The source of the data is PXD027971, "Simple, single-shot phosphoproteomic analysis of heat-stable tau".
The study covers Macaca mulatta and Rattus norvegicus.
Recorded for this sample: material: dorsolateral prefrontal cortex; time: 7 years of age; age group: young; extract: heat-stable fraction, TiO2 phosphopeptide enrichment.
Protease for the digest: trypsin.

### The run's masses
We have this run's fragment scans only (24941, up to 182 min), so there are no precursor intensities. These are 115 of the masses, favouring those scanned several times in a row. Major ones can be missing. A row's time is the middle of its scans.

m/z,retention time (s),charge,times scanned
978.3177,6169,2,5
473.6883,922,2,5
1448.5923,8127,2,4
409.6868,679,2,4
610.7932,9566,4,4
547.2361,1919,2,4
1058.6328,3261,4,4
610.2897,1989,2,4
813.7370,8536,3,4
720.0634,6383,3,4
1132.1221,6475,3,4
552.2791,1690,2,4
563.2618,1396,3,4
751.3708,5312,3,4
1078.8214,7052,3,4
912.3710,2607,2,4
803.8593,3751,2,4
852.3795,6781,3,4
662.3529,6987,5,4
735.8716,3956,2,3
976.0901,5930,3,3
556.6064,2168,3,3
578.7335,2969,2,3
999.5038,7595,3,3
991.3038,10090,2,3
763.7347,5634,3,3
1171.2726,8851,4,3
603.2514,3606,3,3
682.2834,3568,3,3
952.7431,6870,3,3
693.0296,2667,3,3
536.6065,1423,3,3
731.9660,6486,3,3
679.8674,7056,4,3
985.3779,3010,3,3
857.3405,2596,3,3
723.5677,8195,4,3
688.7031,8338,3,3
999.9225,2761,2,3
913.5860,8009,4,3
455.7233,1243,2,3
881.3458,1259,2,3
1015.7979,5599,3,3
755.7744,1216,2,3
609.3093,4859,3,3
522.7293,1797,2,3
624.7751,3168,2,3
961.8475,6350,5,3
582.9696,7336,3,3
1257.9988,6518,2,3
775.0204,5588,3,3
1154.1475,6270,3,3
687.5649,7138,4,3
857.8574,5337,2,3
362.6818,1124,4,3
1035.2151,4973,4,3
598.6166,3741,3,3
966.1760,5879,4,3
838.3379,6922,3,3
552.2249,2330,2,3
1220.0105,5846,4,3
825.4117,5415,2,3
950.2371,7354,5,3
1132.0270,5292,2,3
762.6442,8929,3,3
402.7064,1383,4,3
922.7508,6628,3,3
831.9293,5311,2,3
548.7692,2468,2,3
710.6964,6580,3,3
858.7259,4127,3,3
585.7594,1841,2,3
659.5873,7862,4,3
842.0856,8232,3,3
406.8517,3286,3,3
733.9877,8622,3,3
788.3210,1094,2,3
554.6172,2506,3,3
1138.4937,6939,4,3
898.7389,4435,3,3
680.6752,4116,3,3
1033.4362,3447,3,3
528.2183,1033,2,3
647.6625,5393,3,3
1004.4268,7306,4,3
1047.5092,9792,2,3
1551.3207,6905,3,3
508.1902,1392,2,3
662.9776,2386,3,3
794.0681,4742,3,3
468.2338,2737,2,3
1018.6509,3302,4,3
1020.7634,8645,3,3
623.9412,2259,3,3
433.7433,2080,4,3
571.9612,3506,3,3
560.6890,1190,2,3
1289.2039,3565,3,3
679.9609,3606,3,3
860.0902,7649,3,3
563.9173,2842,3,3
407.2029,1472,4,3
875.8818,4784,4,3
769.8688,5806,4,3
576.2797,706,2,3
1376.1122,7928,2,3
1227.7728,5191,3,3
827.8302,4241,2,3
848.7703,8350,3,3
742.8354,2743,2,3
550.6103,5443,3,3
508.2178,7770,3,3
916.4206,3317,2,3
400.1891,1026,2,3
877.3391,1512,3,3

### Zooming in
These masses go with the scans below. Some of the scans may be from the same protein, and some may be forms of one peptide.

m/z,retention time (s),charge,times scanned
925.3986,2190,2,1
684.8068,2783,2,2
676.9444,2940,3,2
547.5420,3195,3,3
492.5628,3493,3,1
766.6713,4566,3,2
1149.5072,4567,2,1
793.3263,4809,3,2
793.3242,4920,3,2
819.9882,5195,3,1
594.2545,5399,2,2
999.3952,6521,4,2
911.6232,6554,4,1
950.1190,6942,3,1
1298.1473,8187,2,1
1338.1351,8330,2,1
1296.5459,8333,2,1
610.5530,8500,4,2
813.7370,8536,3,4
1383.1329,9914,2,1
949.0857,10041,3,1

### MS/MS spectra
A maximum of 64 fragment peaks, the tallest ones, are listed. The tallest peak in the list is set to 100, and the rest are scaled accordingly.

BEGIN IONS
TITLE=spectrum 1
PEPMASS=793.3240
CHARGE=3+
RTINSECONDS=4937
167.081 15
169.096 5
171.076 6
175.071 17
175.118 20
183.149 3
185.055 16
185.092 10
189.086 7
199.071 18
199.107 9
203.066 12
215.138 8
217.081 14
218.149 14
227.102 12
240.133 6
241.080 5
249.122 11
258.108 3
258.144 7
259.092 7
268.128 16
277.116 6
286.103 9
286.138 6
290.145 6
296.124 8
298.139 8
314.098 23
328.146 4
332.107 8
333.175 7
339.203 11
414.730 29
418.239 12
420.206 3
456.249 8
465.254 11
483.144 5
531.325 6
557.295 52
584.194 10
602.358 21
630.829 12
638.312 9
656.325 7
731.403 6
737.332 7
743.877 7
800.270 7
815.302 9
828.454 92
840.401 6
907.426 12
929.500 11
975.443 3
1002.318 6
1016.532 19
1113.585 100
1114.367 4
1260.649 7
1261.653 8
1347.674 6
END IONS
Explained peaks: y1 +R at 175.12; y2 +D at 290.15; y3 +K at 418.24; y4 +I at 531.33; y5 +A at 602.36; y6 +E at 731.40; y7 +P at 828.45; y7^2 at 414.73; y8 +T at 929.50; y8^2 at 465.25; y9 +S at 1016.53; y10 +P at 1113.59; y10^2 at 557.30; y11 +F at 1260.65; y11^2 at 630.83; y12 +S at 1347.67; b2 +DS at 203.07; b3 +E at 332.11; y8-H2O^2 at 456.25; b2-H2O at 185.06; b3-H2O at 314.10; a2 at 175.07; int. PS-H2O at 167.08; int. TS-H2O at 171.08; int. PS at 185.09; int. TS at 189.09; int. SE-H2O at 199.07; int. TP at 199.11; int. SE at 217.08; int. PE at 227.10; int. PST-H2O at 268.13; int. PST at 286.14; int. PEA at 298.14; int. TPE at 328.15; y11 iso1 at 1261.65
Top hit: DSESS[Phospho]NDDTSFPSTPEAIKDR
Certainty: toss-up
Close rivals: DSES[Phospho]SNDDTSFPSTPEAIKDR - long shot; DSESSNDDT[Phospho]SFPSTPEAIKDR - long shot; DSESSNDDTS[Phospho]FPSTPEAIKDR - long shot
From: Reticulon (RTN4, F6UZQ6)

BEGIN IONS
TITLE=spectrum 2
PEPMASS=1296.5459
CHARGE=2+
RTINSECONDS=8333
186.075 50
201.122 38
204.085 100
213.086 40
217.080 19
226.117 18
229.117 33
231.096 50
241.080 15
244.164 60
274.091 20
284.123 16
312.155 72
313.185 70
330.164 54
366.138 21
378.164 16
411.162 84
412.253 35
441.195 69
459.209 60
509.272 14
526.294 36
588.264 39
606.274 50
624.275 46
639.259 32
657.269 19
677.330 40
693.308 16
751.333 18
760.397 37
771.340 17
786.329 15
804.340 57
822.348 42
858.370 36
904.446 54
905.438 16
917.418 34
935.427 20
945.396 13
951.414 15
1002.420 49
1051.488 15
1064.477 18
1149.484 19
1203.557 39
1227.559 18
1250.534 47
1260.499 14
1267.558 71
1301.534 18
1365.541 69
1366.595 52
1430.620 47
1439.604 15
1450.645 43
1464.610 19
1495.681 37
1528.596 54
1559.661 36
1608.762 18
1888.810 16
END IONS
Explained peaks: y2 +PK at 244.16; y3 +S[Phospho] at 411.16; y5 +NV at 624.28; y6 +F at 771.34; y7 +S at 858.37; y8 +S at 945.40; y9 +G at 1002.42; y12 +SEM[Oxidation] at 1365.54; y13 +Y at 1528.60; b2 +DL at 229.12; b3 +T at 330.16; b4 +E at 459.21; b5 +F at 606.27; b6 +S at 693.31; b7 +E at 822.35; b8 +L at 935.43; b9 +E at 1064.48; b10 +Y at 1227.56; y3-H3PO4 at 313.19; y4-H3PO4 at 412.25; y5-H3PO4 at 526.29; y7-H3PO4 at 760.40; y9-H3PO4 at 904.45; y10-H3PO4 at 1051.49; y11-H2O at 1260.50; y12-H3PO4 at 1267.56; y12-CH4SO at 1301.53; y13-H3PO4 at 1430.62; y14-H3PO4 at 1559.66; y17-H3PO4 at 1888.81; b3-H2O at 312.16; b4-H2O at 441.20; b5-H2O at 588.26; b7-H2O at 804.34; b8-H2O at 917.42; a2 at 201.12; int. TE-H2O at 213.09; int. SE at 217.08; int. TE at 231.10; int. TEF at 378.16
Top hit: DLTEFSELEYSEM[Oxidation]GSSFNVS[Phospho]PK
Certainty: near certain
From: Reticulon (RTN4, F6UZQ6)

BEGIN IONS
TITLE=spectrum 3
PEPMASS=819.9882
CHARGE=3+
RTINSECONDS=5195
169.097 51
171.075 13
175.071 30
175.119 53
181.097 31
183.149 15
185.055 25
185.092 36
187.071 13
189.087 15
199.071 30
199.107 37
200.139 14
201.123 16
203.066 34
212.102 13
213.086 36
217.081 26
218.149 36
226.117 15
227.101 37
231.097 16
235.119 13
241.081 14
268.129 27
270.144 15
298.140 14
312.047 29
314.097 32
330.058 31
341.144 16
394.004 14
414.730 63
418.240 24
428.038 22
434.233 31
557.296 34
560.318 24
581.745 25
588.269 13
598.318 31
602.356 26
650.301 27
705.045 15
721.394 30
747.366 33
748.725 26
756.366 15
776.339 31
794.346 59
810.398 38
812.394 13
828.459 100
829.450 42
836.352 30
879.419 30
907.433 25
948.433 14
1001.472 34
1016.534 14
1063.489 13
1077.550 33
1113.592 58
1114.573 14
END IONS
Explained peaks: y1 +R at 175.12; y3 +KD at 418.24; y5 +AI at 602.36; y7 +PE at 828.46; y7^2 at 414.73; y9 +ST at 1016.53; y10 +P at 1113.59; y10^2 at 557.30; b2 +DS at 203.07; b2-H2O at 185.06; b3-H2O at 314.10; a2 at 175.07; int. PEA at 298.14
Top hit: DSESS[Phospho]NDDTS[Phospho]FPSTPEAIKDR
Certainty: long shot
Close rivals: DSES[Phospho]S[Phospho]NDDTSFPSTPEAIKDR - long shot; DSES[Phospho]SNDDTS[Phospho]FPSTPEAIKDR - long shot; DSESS[Phospho]NDDT[Phospho]SFPSTPEAIKDR - long shot
From: Reticulon (RTN4, F6UZQ6), if the peptide is right

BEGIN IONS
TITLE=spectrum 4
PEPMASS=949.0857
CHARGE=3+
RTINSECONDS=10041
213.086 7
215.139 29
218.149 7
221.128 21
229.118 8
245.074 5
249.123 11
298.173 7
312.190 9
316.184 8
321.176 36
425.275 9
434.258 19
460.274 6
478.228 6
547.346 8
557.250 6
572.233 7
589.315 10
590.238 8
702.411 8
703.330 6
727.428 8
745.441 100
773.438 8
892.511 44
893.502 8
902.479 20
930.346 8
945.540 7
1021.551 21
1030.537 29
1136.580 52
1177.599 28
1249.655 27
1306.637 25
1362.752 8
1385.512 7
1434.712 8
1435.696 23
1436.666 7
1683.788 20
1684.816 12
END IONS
Explained peaks: y3 +SSK at 321.18; y4 +I at 434.26; y5 +L at 547.35; y7 +PT at 745.44; y8 +F at 892.51; y9 +E at 1021.55; y10 +D at 1136.58; y11 +I at 1249.66; y12 +I at 1362.75; y6-NH3^2 at 316.18; y7-H2O at 727.43; b2-H2O at 213.09; b5-H3PO4 at 590.24; b12-H3PO4 at 1385.51; int. TL at 215.14; int. ID at 229.12; int. DE at 245.07; int. PTL at 312.19; int. PTLI at 425.28
Top hit: ETET[Phospho]FSDSS[Phospho]PIEIIDEFPTLISSK
Certainty: long shot
Close rivals: ET[Phospho]ETFSDSS[Phospho]PIEIIDEFPTLISSK - long shot; ETETFSDS[Phospho]S[Phospho]PIEIIDEFPTLISSK - long shot; ETETFS[Phospho]DSS[Phospho]PIEIIDEFPTLISSK - long shot
From: Reticulon (RTN4, F6UZQ6), if the peptide is right

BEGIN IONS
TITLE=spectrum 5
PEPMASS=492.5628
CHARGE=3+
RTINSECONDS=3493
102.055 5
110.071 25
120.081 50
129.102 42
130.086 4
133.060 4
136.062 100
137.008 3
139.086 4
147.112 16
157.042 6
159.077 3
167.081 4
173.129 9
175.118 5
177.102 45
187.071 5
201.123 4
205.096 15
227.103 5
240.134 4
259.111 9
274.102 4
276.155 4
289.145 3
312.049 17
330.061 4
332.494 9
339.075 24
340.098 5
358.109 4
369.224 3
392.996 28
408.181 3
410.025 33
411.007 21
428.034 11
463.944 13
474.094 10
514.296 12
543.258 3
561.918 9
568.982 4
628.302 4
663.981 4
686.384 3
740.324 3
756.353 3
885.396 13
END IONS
Explained peaks: y1 +K at 147.11; y2 +E at 276.16; y5 +TNH at 628.30; y6 +Q at 756.35; y7 +E at 885.40; y9^2 +SL at 543.26; b2 +GF at 205.10; y1-H2O at 129.10; y1-NH3 at 130.09; a2 at 177.10; int. ADS at 274.10; Imm-E at 102.06; Imm-H at 110.07; Imm-F at 120.08
Top hit: GFADSLEQTNHEK
Certainty: near certain
From: Reticulon (RTN4, F6UZQ6)

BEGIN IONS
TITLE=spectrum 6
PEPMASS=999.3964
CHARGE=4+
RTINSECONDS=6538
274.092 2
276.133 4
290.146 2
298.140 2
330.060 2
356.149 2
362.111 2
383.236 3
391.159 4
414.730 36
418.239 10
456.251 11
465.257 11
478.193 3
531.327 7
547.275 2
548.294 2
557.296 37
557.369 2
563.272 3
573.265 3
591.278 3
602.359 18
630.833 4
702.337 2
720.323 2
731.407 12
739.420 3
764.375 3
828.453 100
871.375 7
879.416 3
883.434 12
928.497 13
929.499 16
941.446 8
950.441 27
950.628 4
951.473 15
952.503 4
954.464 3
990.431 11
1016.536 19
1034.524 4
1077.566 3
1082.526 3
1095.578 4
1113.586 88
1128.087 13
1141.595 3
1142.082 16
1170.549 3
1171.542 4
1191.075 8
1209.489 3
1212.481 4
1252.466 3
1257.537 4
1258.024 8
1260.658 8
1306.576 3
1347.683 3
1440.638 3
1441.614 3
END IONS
Explained peaks: y2 +DR at 290.15; y3 +K at 418.24; y4 +I at 531.33; y5 +A at 602.36; y6 +E at 731.41; y7 +P at 828.45; y7^2 at 414.73; y8 +T at 929.50; y8^2 at 465.26; y9 +S at 1016.54; y10 +P at 1113.59; y10^2 at 557.30; y11 +F at 1260.66; y11^2 at 630.83; y12 +S at 1347.68; b3 +GFA at 276.13; b4 +D at 391.16; b5 +S at 478.19; b6 +L at 591.28; b7 +E at 720.32; y8-H2O^2 at 456.25; y10-H2O at 1095.58; y10-H2O^2 at 548.29; b6-H2O at 573.27; b13-NH3 at 1440.64; int. PEA at 298.14
Top hit: GFADSLEQTNHEKDS[Phospho]ES[Phospho]S[Phospho]NDDTSFPSTPEAIKDR
Certainty: long shot
Close rivals: GFADSLEQT[Phospho]NHEKDS[Phospho]ESS[Phospho]NDDTSFPSTPEAIKDR - long shot; GFADSLEQT[Phospho]NHEKDSES[Phospho]S[Phospho]NDDTSFPSTPEAIKDR - long shot; GFADSLEQT[Phospho]NHEKDS[Phospho]ES[Phospho]SNDDTSFPSTPEAIKDR - long shot
From: Reticulon (RTN4, F6UZQ6), if the peptide is right

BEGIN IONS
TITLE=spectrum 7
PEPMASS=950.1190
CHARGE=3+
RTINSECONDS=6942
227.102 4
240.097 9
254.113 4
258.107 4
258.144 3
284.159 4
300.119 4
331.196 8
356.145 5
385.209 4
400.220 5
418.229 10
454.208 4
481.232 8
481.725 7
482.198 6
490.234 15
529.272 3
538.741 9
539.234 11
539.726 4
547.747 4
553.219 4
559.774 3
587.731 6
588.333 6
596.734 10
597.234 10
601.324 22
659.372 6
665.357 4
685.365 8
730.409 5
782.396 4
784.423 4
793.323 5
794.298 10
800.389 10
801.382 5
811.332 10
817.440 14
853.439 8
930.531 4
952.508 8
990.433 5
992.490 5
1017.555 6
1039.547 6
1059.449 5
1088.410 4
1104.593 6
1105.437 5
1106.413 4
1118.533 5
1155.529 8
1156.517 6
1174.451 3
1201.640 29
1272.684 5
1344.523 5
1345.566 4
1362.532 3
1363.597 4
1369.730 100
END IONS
Explained peaks: y3 +PSK at 331.20; y4 +S at 418.23; y6 +AV at 588.33; y7 +A at 659.37; y8 +A at 730.41; y9 +S at 817.44; y10 +L at 930.53; y11 +S at 1017.56; y12 +S at 1104.59; y13 +P at 1201.64; y13^2 at 601.32; y14 +A at 1272.68; y15 +P at 1369.73; y15^2 at 685.37; b9 at 1105.44; y4-H2O at 400.22; b4-NH3 at 482.20; b5-NH3 at 597.23; b7-H3PO4 at 811.33; b9-NH3 at 1088.41; b10-H2O at 1174.45; b12-H2O at 1362.53; int. AVS at 258.14; int. PVS at 284.16; int. STVP at 385.21
Top hit: QPSWDQS[Phospho]PVSSTVPAPSSLSAAAVSPSK
Certainty: near certain
From: a variant or close relative of Reticulon (RTN4, F6UZQ6)

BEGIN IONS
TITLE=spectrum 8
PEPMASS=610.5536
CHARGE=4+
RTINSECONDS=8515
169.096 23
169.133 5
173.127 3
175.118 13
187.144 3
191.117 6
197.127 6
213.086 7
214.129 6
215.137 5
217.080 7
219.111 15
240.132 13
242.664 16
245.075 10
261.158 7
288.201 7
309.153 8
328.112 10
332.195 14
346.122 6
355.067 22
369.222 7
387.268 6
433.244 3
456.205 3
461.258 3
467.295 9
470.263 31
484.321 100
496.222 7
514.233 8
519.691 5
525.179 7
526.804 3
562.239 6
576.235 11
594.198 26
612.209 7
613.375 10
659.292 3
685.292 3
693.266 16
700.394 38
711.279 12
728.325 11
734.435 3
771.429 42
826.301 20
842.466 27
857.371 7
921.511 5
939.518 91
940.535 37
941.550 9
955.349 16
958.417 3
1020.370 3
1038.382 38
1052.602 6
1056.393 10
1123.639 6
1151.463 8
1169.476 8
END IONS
Explained peaks: y1 +R at 175.12; y2 +I at 288.20; y3 +V at 387.27; y4 +P at 484.32; y4^2 at 242.66; y6 +SE at 700.39; y7 +A at 771.43; y8 +A at 842.47; y9 +P at 939.52; y9^2 at 470.26; y10 +L at 1052.60; y10^2 at 526.80; y11 +A at 1123.64; b2 +RG at 214.13; b5 +S[Phospho]SG at 525.18; b6 +S at 612.21; b7 +V at 711.28; b8 +D at 826.30; b9 +E at 955.35; b10 +T at 1056.39; b11 +L at 1169.48; y4-NH3 at 467.30; y9-H2O at 921.51; y9-H2O^2 at 461.26; b6-H3PO4 at 514.23; b6-H2O at 594.20; b7-H2O at 693.27; b8-H3PO4 at 728.33; b9-H3PO4 at 857.37; b10-H3PO4 at 958.42; b10-H2O at 1038.38; b10-H2O^2 at 519.69; b11-H2O at 1151.46; b11-H2O^2 at 576.24; b13-H2O^2 at 685.29; int. PA at 169.10; int. PV-CO at 169.13; int. TL-CO at 187.14; int. FA-CO at 191.12; int. PV at 197.13; int. TL at 215.14; int. SE at 217.08; int. FA at 219.11; int. PAA at 240.13; int. DE at 245.08; int. LF at 261.16; int. DET-H2O at 328.11; int. LFA at 332.20; int. DET at 346.12; int. TLFA at 433.24; int. PAASE at 456.21
Top hit: RGS[Phospho]SGSVDETLFALPAASEPVIR
Certainty: toss-up
Close rivals: RGSS[Phospho]GSVDETLFALPAASEPVIR - long shot
From: Reticulon (RTN4, F6UZQ6)

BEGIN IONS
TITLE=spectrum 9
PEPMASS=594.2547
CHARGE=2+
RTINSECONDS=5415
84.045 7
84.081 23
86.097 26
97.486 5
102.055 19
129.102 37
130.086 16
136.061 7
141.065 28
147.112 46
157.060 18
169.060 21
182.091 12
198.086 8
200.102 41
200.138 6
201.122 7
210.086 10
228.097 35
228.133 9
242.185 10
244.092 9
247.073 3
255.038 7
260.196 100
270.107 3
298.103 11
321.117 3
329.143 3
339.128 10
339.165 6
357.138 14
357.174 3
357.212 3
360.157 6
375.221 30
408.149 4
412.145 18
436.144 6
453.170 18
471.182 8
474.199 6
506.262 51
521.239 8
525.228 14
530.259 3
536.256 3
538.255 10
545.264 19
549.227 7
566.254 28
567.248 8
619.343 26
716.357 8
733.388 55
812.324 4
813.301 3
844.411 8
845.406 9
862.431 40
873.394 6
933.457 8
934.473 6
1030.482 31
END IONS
Explained peaks: y1 +K at 147.11; y2 +L at 260.20; y3 +D at 375.22; y4 +M at 506.26; y5 +I at 619.34; y6 +N at 733.39; y7 +E at 862.43; y8 +A at 933.46; b2 +SS[Phospho] at 255.04; y1-H2O at 129.10; y1-NH3 at 130.09; y2-H2O at 242.19; y3-H2O at 357.21; y6-NH3 at 716.36; y7-H2O at 844.41; y7-NH3 at 845.41; b2-H3PO4 at 157.06; b3-H3PO4 at 228.10; b4-H3PO4 at 357.14; b5-H3PO4 at 471.18; parent-H3PO4^2 at 545.26; int. NI-CO at 200.14; int. NI at 228.13; int. EN at 244.09; int. MD at 247.07; int. ENI-H2O at 339.17; int. ENI at 357.17; int. IMD at 360.16; int. NIMD at 474.20; Imm-E-H2O at 84.05; Imm-K-NH3 at 84.08; Imm-L/I at 86.10; Imm-E at 102.06
Top hit: SS[Phospho]AENIMDLK
Certainty: likely
Close rivals: S[Phospho]SAENIMDLK - long shot
From: Reticulon (RTN4, F6UZQ6)

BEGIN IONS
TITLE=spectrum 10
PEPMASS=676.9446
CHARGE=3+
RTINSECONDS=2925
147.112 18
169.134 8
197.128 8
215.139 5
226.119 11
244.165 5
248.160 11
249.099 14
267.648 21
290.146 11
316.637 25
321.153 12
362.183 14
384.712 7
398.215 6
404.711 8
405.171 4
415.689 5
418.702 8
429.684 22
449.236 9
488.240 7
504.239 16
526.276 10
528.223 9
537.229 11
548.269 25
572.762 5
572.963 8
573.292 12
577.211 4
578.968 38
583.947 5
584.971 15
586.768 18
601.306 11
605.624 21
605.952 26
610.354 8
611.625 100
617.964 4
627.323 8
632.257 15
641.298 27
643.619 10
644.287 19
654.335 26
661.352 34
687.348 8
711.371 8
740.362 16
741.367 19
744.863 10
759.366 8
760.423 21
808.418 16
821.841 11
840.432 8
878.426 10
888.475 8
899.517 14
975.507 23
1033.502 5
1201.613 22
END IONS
Explained peaks: y1 +K at 147.11; y2 +T at 248.16; y5 +GEN at 548.27; y6 +I at 661.35; y7 +V at 760.42; y8 +Q at 888.48; y9 +S at 975.51; y11 +PE at 1201.61; y11^2 at 601.31; parent-H3PO4^3 at 644.29
Top hit: T[Phospho]RS[Phospho]RS[Phospho]PESQVIGENTK
Certainty: toss-up
From: Zinc finger Ran-binding domain-containing protein 2 (A0A1D5Q8F9), if the peptide is right

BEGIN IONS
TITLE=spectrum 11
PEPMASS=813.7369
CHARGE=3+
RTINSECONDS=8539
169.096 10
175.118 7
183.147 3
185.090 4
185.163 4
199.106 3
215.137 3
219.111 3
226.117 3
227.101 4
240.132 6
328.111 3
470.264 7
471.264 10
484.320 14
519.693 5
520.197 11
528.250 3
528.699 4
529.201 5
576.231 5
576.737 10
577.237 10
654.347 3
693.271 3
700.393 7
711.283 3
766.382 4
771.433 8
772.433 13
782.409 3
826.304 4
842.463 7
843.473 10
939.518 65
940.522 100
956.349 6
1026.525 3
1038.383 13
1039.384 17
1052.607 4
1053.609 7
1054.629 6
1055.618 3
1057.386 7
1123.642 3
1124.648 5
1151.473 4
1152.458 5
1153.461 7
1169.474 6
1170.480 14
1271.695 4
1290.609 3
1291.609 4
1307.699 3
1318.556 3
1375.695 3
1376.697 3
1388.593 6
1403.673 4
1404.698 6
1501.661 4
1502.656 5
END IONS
Explained peaks: y1 +R at 175.12; y4 +PVI at 484.32; y6 +SE at 700.39; y7 +A at 771.43; y8 +A at 842.46; y9 +P at 939.52; y9^2 at 470.26; y10 +L at 1052.61; y11 +A at 1123.64; b7 at 711.28; b8 +D at 826.30; b10^2 +ET at 528.70; b11 +L at 1169.47; b7-H2O at 693.27; b10-H2O at 1038.38; b10-H2O^2 at 519.69; b11-H2O at 1151.47; b11-NH3 at 1152.46; b11-H2O^2 at 576.23; int. PA at 169.10; int. EP-CO at 199.11; int. TL at 215.14; int. FA at 219.11; int. EP at 227.10; int. PAA at 240.13; b10^2 iso1 at 529.20; b11-NH3 iso1 at 1153.46
Top hit: RGSS[Phospho]GSVDETLFALPAASEPVIR
Certainty: toss-up
Close rivals: RGS[Phospho]SGSVDETLFALPAASEPVIR - toss-up; RGSSGS[Phospho]VDETLFALPAASEPVIR - long shot
From: Reticulon (RTN4, F6UZQ6)

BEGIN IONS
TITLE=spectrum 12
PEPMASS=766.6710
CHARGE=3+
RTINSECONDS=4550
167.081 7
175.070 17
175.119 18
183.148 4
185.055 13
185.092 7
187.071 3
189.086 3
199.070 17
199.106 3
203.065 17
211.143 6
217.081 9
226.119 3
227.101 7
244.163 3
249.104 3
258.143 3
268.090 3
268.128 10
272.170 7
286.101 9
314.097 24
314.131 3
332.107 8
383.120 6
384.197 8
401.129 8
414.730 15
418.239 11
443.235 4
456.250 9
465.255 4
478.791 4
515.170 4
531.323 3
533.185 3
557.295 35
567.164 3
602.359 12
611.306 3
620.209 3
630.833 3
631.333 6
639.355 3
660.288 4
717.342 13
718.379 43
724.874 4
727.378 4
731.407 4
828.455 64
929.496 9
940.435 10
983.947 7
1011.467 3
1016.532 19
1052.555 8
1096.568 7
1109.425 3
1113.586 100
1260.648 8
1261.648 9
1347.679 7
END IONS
Explained peaks: y1 +R at 175.12; y3 +KD at 418.24; y4 +I at 531.32; y5 +A at 602.36; y6 +E at 731.41; y7 +P at 828.46; y7^2 at 414.73; y8 +T at 929.50; y8^2 at 465.26; y9 +S at 1016.53; y10 +P at 1113.59; y10^2 at 557.30; y11 +F at 1260.65; y11^2 at 630.83; y12 +S at 1347.68; y13^2 +T at 724.87; y17^2 at 940.44; y18^2 +S at 983.95; b2 +DS at 203.07; b3 +E at 332.11; b6 +SSN at 620.21; y8-H2O^2 at 456.25; y10-NH3 at 1096.57; b2-H2O at 185.06; b3-H2O at 314.10; b4-H2O at 401.13; a2 at 175.07; int. PS-H2O at 167.08; int. PS at 185.09; int. TS at 189.09; int. SE-H2O at 199.07; int. TP at 199.11; int. SE at 217.08; int. PE at 227.10; y11 iso1 at 1261.65
Top hit: DSESSNDDTSFPSTPEAIKDR
Certainty: near certain
From: Reticulon (RTN4, F6UZQ6)

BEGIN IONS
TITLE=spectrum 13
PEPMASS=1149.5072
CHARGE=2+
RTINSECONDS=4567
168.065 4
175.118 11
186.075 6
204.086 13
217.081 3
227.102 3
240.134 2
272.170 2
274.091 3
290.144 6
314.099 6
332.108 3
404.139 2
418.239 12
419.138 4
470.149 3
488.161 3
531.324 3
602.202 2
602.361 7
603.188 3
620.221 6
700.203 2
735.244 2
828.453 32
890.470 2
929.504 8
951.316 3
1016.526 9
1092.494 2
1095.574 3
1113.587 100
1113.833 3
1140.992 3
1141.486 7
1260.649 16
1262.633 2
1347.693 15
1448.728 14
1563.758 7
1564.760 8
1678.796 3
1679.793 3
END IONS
The same neutral mass as scan 12, in a different charge state and at about the same time. The peaks in common include scan 12's y4, y5, y7, y8, y9, y10, y11 and y12.
Explained peaks: y1 +R at 175.12; y2 +D at 290.14; y3 +K at 418.24; y4 +I at 531.32; y5 +A at 602.36; y7 +PE at 828.45; y8 +T at 929.50; y9 +S at 1016.53; y10 +P at 1113.59; y11 +F at 1260.65; y12 +S at 1347.69; y13 +T at 1448.73; y14 +D at 1563.76; y15 +D at 1678.80; b3 +DSE at 332.11; b4 +S at 419.14; b6 +SN at 620.22; b7 +D at 735.24; b9 +DT at 951.32; y10-H2O at 1095.57; b3-H2O at 314.10; b5-H2O at 488.16; b6-H2O at 602.20; b6-NH3 at 603.19; parent-NH3^2 at 1140.99; int. SE at 217.08; int. PE at 227.10; int. SSND at 404.14; parent-NH3^2 iso1 at 1141.49; y14 iso1 at 1564.76; y15 iso1 at 1679.79
Top hit: DSESSNDDTSFPSTPEAIKDR
Certainty: near certain
From: Reticulon (RTN4, F6UZQ6)

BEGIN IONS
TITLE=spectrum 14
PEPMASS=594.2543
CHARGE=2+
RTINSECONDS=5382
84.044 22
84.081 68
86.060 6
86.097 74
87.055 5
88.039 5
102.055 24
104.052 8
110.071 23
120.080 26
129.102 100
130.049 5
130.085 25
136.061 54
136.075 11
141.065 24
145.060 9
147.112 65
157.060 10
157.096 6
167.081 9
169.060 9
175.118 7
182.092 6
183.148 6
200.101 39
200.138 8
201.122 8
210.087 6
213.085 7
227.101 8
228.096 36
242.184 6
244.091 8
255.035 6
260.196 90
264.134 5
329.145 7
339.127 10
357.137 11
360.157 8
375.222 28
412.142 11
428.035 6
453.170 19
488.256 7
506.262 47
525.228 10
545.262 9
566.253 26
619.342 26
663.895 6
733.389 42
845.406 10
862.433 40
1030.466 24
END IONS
Explained peaks: y1 +K at 147.11; y2 +L at 260.20; y3 +D at 375.22; y4 +M at 506.26; y5 +I at 619.34; y6 +N at 733.39; y7 +E at 862.43; b2 +SS[Phospho] at 255.04; y1-H2O at 129.10; y1-NH3 at 130.09; y2-H2O at 242.18; y4-H2O at 488.26; y7-NH3 at 845.41; b2-H3PO4 at 157.06; b3-H3PO4 at 228.10; b4-H3PO4 at 357.14; parent-H3PO4^2 at 545.26; int. EN at 244.09; int. IMD at 360.16; Imm-E-H2O at 84.04; Imm-K-NH3 at 84.08; Imm-L/I at 86.10; Imm-N at 87.06; Imm-D at 88.04; Imm-E at 102.06; Imm-M at 104.05
Top hit: SS[Phospho]AENIMDLK
Certainty: likely
Close rivals: S[Phospho]SAENIMDLK - long shot
From: Reticulon (RTN4, F6UZQ6)

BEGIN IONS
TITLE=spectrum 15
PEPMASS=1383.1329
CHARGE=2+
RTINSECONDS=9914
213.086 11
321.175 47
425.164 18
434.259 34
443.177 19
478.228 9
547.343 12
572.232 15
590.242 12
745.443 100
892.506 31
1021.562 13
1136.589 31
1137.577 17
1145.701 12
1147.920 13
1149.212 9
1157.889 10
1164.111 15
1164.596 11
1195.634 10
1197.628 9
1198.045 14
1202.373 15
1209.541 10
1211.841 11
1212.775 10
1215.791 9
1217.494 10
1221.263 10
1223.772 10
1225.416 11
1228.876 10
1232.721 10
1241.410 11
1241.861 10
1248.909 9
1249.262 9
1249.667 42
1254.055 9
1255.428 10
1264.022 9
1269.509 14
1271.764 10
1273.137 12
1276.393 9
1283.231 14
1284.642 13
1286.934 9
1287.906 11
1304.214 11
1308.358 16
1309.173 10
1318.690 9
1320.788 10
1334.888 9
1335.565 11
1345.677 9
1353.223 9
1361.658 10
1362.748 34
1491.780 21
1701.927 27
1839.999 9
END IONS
Explained peaks: y3 +SSK at 321.18; y4 +I at 434.26; y5 +L at 547.34; y7 +PT at 745.44; y8 +F at 892.51; y9 +E at 1021.56; y10 +D at 1136.59; y11 +I at 1249.67; y12 +I at 1362.75; y13 +E at 1491.78; y15 +PI at 1701.93; b2-H2O at 213.09; b4-H2O at 443.18; b5-H2O at 590.24
Top hit: ETETFSDSS[Phospho]PIEIIDEFPTLISSK
Certainty: toss-up
Close rivals: ETETFSDS[Phospho]SPIEIIDEFPTLISSK - long shot; ETETFS[Phospho]DSSPIEIIDEFPTLISSK - long shot; ETET[Phospho]FSDSSPIEIIDEFPTLISSK - long shot
From: Reticulon (RTN4, F6UZQ6)

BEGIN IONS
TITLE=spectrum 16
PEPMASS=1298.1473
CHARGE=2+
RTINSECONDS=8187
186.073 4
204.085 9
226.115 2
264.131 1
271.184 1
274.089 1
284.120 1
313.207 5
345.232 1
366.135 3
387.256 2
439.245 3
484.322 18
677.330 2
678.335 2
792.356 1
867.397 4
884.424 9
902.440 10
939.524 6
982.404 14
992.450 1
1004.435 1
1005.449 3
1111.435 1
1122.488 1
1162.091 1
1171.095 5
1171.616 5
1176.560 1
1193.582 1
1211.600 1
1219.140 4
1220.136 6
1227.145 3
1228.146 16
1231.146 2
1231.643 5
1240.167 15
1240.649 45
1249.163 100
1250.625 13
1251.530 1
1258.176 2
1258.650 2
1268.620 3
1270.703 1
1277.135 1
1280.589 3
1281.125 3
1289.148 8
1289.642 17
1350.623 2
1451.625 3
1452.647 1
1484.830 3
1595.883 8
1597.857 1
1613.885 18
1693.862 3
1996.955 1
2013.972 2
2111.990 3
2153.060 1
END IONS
Explained peaks: y4 at 484.32; y9 at 939.52; y12 +FAL at 1270.70; y14 +TL at 1484.83; y15 +E at 1613.89; b2 +RR at 313.21; b8 at 867.40; b9 +D at 982.40; b10 +E at 1111.44; b20 at 2111.99; y15-H2O at 1595.88; y23-H3PO4^2 at 1171.10; y23-NH3^2 at 1211.60; b4-H3PO4 at 439.25; b9-H3PO4 at 884.42; b20-H3PO4 at 2013.97; b23-H3PO4^2 at 1162.09; parent-H3PO4^2 at 1249.16; parent-H2O^2 at 1289.15; parent-NH3^2 at 1289.64
Top hit: RRGS[Phospho]SGSVDETLFALPAASEPVIR
Certainty: toss-up
Close rivals: RRGSS[Phospho]GSVDETLFALPAASEPVIR - long shot; RRGSSGS[Phospho]VDETLFALPAASEPVIR - long shot
From: Reticulon (RTN4, F6UZQ6)

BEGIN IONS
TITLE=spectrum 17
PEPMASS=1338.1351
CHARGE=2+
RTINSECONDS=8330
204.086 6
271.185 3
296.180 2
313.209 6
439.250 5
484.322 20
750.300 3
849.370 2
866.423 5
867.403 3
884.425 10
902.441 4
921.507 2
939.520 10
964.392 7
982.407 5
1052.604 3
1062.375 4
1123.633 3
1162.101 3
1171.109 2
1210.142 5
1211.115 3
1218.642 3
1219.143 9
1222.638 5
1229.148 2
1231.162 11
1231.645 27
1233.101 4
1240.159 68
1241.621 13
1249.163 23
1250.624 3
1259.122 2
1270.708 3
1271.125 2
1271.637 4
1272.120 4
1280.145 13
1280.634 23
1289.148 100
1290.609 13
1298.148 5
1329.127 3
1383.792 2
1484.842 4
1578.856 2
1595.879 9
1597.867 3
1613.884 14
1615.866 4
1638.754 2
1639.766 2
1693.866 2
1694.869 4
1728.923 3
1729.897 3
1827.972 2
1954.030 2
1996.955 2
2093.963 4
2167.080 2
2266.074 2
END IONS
Explained peaks: y4 at 484.32; y9 at 939.52; y10 +L at 1052.60; y11 +A at 1123.63; y12 +F at 1270.71; y13 +L at 1383.79; y14 +T at 1484.84; y15 +E at 1613.88; y16 +D at 1728.92; y17 +V at 1827.97; b2 +RR at 313.21; b9 at 1062.38; y9-H2O at 921.51; y15-H2O at 1595.88; y19-H2O at 1954.03; b2-NH3 at 296.18; b4-H3PO4 at 439.25; b7-H3PO4 at 750.30; b8-H3PO4 at 849.37; b9-H3PO4 at 964.39; b15-H3PO4 at 1638.75; b20-H3PO4 at 2093.96; parent-H3PO4^2 at 1289.15; parent-H2O^2 at 1329.13; b15-H3PO4 iso1 at 1639.77
Top hit: RRGS[Phospho]S[Phospho]GSVDETLFALPAASEPVIR
Certainty: toss-up
Close rivals: RRGS[Phospho]SGS[Phospho]VDETLFALPAASEPVIR - toss-up; RRGSS[Phospho]GS[Phospho]VDETLFALPAASEPVIR - long shot
From: Reticulon (RTN4, F6UZQ6)

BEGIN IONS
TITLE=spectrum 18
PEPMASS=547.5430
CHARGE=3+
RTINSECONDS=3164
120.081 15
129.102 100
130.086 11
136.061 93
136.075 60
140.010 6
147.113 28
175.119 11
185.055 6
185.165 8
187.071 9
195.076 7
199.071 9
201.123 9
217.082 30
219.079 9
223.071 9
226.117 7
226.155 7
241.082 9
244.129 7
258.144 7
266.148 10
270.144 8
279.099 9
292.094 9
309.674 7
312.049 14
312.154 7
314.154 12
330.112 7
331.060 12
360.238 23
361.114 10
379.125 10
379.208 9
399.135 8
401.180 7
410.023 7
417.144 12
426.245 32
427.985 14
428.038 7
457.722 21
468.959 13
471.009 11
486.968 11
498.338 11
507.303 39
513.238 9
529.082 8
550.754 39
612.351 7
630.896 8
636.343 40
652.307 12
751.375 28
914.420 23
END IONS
Explained peaks: y1 +K at 147.11; y3 +GR at 360.24; y4 +F at 507.30; y5 +E at 636.34; y6 +D at 751.38; y7^2 +Y at 457.72; y9^2 +GE at 550.75; y1-H2O at 129.10; y1-NH3 at 130.09; y5-H2O^2 at 309.67; y8-H2O^2 at 513.24; b2-H2O at 241.08; Imm-F at 120.08; Imm-Y at 136.08
Top hit: EES[Phospho]DGEYDEFGRK
Certainty: near certain
From: Zinc finger Ran-binding domain-containing protein 2 (A0A1D5Q8F9)

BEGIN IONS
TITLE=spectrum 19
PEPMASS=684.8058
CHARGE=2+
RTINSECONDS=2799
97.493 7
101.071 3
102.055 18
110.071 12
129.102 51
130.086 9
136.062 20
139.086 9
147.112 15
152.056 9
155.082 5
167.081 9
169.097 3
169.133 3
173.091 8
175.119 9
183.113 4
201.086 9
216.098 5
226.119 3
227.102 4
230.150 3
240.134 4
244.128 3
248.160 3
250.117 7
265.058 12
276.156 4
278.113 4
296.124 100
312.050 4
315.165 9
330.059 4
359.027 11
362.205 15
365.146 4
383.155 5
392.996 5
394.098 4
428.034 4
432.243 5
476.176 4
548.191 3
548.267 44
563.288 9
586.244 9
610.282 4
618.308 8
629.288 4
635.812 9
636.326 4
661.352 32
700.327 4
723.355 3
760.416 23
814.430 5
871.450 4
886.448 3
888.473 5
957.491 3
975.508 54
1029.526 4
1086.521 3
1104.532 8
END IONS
Explained peaks: y1 +K at 147.11; y2 +T at 248.16; y3 +N at 362.21; y5 +GE at 548.27; y6 +I at 661.35; y7 +V at 760.42; y8 +Q at 888.47; y9 +S at 975.51; b2 +S[Phospho]P at 265.06; b3 +E at 394.10; y1-H2O at 129.10; y1-NH3 at 130.09; y2-H2O at 230.15; y8-NH3 at 871.45; y9-H2O at 957.49; b2-H3PO4 at 167.08; b3-H3PO4 at 296.12; b4-H3PO4 at 383.16; b6-H3PO4 at 610.28; b7-H3PO4 at 723.36; parent-H3PO4^2 at 635.81; int. SQ at 216.10; int. PE at 227.10; int. SQV at 315.17; Imm-Q at 101.07; Imm-E at 102.06
Top hit: S[Phospho]PESQVIGENTK
Certainty: near certain
From: Zinc finger Ran-binding domain-containing protein 2 (A0A1D5Q8F9)

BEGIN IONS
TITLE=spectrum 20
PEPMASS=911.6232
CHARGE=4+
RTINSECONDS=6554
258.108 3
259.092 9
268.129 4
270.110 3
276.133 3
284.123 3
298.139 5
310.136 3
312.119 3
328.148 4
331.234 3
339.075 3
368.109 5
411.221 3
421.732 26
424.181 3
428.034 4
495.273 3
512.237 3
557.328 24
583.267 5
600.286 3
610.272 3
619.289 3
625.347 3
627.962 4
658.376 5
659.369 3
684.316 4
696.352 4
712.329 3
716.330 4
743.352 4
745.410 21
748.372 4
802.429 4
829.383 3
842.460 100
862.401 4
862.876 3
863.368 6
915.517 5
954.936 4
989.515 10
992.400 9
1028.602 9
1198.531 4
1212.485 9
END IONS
Explained peaks: none made
Top hit: no reliable match

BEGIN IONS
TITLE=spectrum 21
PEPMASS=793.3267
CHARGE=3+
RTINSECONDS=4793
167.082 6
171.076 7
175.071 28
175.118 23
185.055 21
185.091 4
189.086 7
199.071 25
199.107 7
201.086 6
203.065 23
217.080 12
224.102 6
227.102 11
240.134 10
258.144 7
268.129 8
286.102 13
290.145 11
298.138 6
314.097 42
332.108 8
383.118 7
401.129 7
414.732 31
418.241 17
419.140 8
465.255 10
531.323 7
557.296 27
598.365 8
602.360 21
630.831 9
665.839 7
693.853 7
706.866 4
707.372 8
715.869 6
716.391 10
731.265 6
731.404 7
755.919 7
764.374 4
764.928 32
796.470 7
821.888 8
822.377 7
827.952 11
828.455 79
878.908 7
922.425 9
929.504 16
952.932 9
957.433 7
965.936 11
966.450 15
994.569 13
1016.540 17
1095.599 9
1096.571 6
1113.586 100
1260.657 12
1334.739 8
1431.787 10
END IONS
Against scan 13, the neutral mass is about 79.96 Da heavier. Recurring here: scan 13's y3, y4, y5, y7, y8, y9, y10 and y11.
Explained peaks: y1 +R at 175.12; y2 +D at 290.15; y3 +K at 418.24; y4 +I at 531.32; y5 +A at 602.36; y6 +E at 731.40; y7 +P at 828.46; y7^2 at 414.73; y8 +T at 929.50; y8^2 at 465.26; y9 +S at 1016.54; y10 +P at 1113.59; y10^2 at 557.30; y11 +F at 1260.66; y11^2 at 630.83; b2 +DS at 203.07; b3 +E at 332.11; b4 +S at 419.14; y10-NH3 at 1096.57; y13-H3PO4^2 at 715.87; b2-H2O at 185.06; b3-H2O at 314.10; b4-H2O at 401.13; a2 at 175.07; int. PS-H2O at 167.08; int. ST-H2O at 171.08; int. PS at 185.09; int. ST at 189.09; int. SE-H2O at 199.07; int. TP at 199.11; int. EA at 201.09; int. SE at 217.08; int. PE at 227.10; int. PEA at 298.14
Top hit: DSESSNDDTS[Phospho]FPSTPEAIKDR
Certainty: toss-up
Close rivals: DSESSNDDT[Phospho]SFPSTPEAIKDR - toss-up
From: Reticulon (RTN4, F6UZQ6)

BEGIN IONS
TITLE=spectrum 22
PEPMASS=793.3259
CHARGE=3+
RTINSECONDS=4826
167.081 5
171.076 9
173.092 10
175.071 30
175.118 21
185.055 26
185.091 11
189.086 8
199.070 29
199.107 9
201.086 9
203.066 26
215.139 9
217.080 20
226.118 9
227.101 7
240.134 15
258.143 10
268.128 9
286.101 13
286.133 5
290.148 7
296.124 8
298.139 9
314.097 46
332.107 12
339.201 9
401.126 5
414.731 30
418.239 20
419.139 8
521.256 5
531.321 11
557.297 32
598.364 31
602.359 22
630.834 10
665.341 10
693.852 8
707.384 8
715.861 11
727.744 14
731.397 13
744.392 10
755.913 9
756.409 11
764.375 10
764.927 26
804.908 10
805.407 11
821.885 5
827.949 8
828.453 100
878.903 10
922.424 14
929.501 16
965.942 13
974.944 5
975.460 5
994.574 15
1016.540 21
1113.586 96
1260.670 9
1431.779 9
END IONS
Relative to scan 13, the neutral mass is about 79.96 Da heavier. Recurring here: scan 13's y2, y3, y4, y5, y7, y8, y9 and y10.
Explained peaks: y1 +R at 175.12; y2 +D at 290.15; y3 +K at 418.24; y4 +I at 531.32; y5 +A at 602.36; y6 +E at 731.40; y7 +P at 828.45; y7^2 at 414.73; y8 +T at 929.50; y9 +S at 1016.54; y10 +P at 1113.59; y10^2 at 557.30; y11^2 +F at 630.83; b2 +DS at 203.07; b3 +E at 332.11; b4 +S at 419.14; y12-H3PO4^2 at 665.34; y13-H3PO4^2 at 715.86; y18-H3PO4^2 at 974.94; b2-H2O at 185.06; b3-H2O at 314.10; b4-H2O at 401.13; a2 at 175.07; int. PS-H2O at 167.08; int. ST-H2O at 171.08; int. EA-CO at 173.09; int. PS at 185.09; int. ST at 189.09; int. SE-H2O at 199.07; int. TP at 199.11; int. EA at 201.09; int. SE at 217.08; int. PE at 227.10; int. PEA at 298.14
Top hit: DSESSNDDTS[Phospho]FPSTPEAIKDR
Certainty: very likely
Close rivals: DSESSNDDT[Phospho]SFPSTPEAIKDR - long shot
From: Reticulon (RTN4, F6UZQ6)

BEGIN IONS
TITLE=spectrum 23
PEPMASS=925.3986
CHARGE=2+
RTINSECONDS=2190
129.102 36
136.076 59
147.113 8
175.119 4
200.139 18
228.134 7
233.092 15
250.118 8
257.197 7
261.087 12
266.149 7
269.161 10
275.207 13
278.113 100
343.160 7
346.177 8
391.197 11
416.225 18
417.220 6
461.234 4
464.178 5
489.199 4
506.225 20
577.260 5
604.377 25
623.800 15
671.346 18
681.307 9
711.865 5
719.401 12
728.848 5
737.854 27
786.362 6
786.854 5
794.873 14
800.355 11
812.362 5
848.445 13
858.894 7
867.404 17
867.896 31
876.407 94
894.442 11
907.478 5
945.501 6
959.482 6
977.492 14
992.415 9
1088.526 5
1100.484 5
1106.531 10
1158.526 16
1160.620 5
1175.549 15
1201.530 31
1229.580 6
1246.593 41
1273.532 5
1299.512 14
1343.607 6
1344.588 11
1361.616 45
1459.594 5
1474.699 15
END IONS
Explained peaks: y1 +K at 147.11; y2 +K at 275.21; y5 +SNK at 604.38; y6 +D at 719.40; y7 +E at 848.45; y8 +E at 977.49; y9 +E at 1106.53; y10 +S[Phospho] at 1273.53; y12 +DA at 1459.59; b2 +YN at 278.11; b3 +L at 391.20; b4 +D at 506.23; b5 +A at 577.26; y1-H2O at 129.10; y2-H2O at 257.20; y8-H2O at 959.48; y9-H2O at 1088.53; y10-H3PO4 at 1175.55; y11-H3PO4 at 1246.59; y11-H3PO4^2 at 623.80; y12-H3PO4 at 1361.62; y12-H3PO4^2 at 681.31; y13-H3PO4 at 1474.70; y13-H3PO4^2 at 737.85; y14-H3PO4^2 at 794.87; b2-NH3 at 261.09; b4-NH3 at 489.20; a2 at 250.12; parent-H3PO4^2 at 876.41; int. NL-CO at 200.14; int. NL at 228.13; int. NLD at 343.16; Imm-Y at 136.08
Top hit: YNLDAS[Phospho]EEEDSNKKK
Certainty: near certain
From: Zinc finger Ran-binding domain-containing protein 2 (A0A1D5Q8F9)

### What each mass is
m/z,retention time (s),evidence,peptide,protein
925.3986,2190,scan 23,YNLDAS[Phospho]EEEDSNKKK,Zinc finger Ran-binding domain-containing protein 2 (A0A1D5Q8F9)
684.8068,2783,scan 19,S[Phospho]PESQVIGENTK,Zinc finger Ran-binding domain-containing protein 2 (A0A1D5Q8F9)
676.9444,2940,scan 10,T[Phospho]RS[Phospho]RS[Phospho]PESQVIGENTK (uncertain),"Zinc finger Ran-binding domain-containing protein 2 (A0A1D5Q8F9), if the peptide is right"
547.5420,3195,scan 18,EES[Phospho]DGEYDEFGRK,Zinc finger Ran-binding domain-containing protein 2 (A0A1D5Q8F9)
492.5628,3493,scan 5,GFADSLEQTNHEK,RTN4
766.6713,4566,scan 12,DSESSNDDTSFPSTPEAIKDR,RTN4
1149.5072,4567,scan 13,DSESSNDDTSFPSTPEAIKDR,RTN4
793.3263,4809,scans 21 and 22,DSESSNDDTS[Phospho]FPSTPEAIKDR (site uncertain),RTN4
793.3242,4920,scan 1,DSESS[Phospho]NDDTSFPSTPEAIKDR (site uncertain),RTN4
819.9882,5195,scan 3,DSESS[Phospho]NDDTS[Phospho]FPSTPEAIKDR (only a guess),"RTN4, if the peptide is right"
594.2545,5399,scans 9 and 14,SS[Phospho]AENIMDLK (site uncertain),RTN4
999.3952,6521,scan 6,GFADSLEQTNHEKDS[Phospho]ES[Phospho]S[Phospho]NDDTSFPSTPEAIKDR (only a guess),"RTN4, if the peptide is right"
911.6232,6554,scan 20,not assigned,-
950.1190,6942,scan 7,QPSWDQS[Phospho]PVSSTVPAPSSLSAAAVSPSK,a variant or close relative of RTN4
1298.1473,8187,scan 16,RRGS[Phospho]SGSVDETLFALPAASEPVIR (site uncertain),RTN4
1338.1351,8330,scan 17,RRGS[Phospho]S[Phospho]GSVDETLFALPAASEPVIR (site uncertain),RTN4
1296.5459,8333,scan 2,DLTEFSELEYSEM[Oxidation]GSSFNVS[Phospho]PK,RTN4
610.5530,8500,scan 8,RGS[Phospho]SGSVDETLFALPAASEPVIR (site uncertain),RTN4
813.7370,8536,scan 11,RGSS[Phospho]GSVDETLFALPAASEPVIR (site uncertain),RTN4
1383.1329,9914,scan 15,ETETFSDSS[Phospho]PIEIIDEFPTLISSK (site uncertain),RTN4
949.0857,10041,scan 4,ETET[Phospho]FSDSS[Phospho]PIEIIDEFPTLISSK (only a guess),"RTN4, if the peptide is right"

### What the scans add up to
- Scans 1, 2, 5, 7, 8, 9, 11, 12, 13, 14, 15, 16, 17, 21 and 22: 8 peptides of Reticulon (RTN4, F6UZQ6) or of its close relatives. Scans 3, 4 and 6 may belong here too.
- Scans 18, 19 and 23: 3 peptides of Zinc finger Ran-binding domain-containing protein 2 (A0A1D5Q8F9). These scans cover residues 71-83, 136-150 and 260-271 of its 273 residues. Scan 10 may belong here too.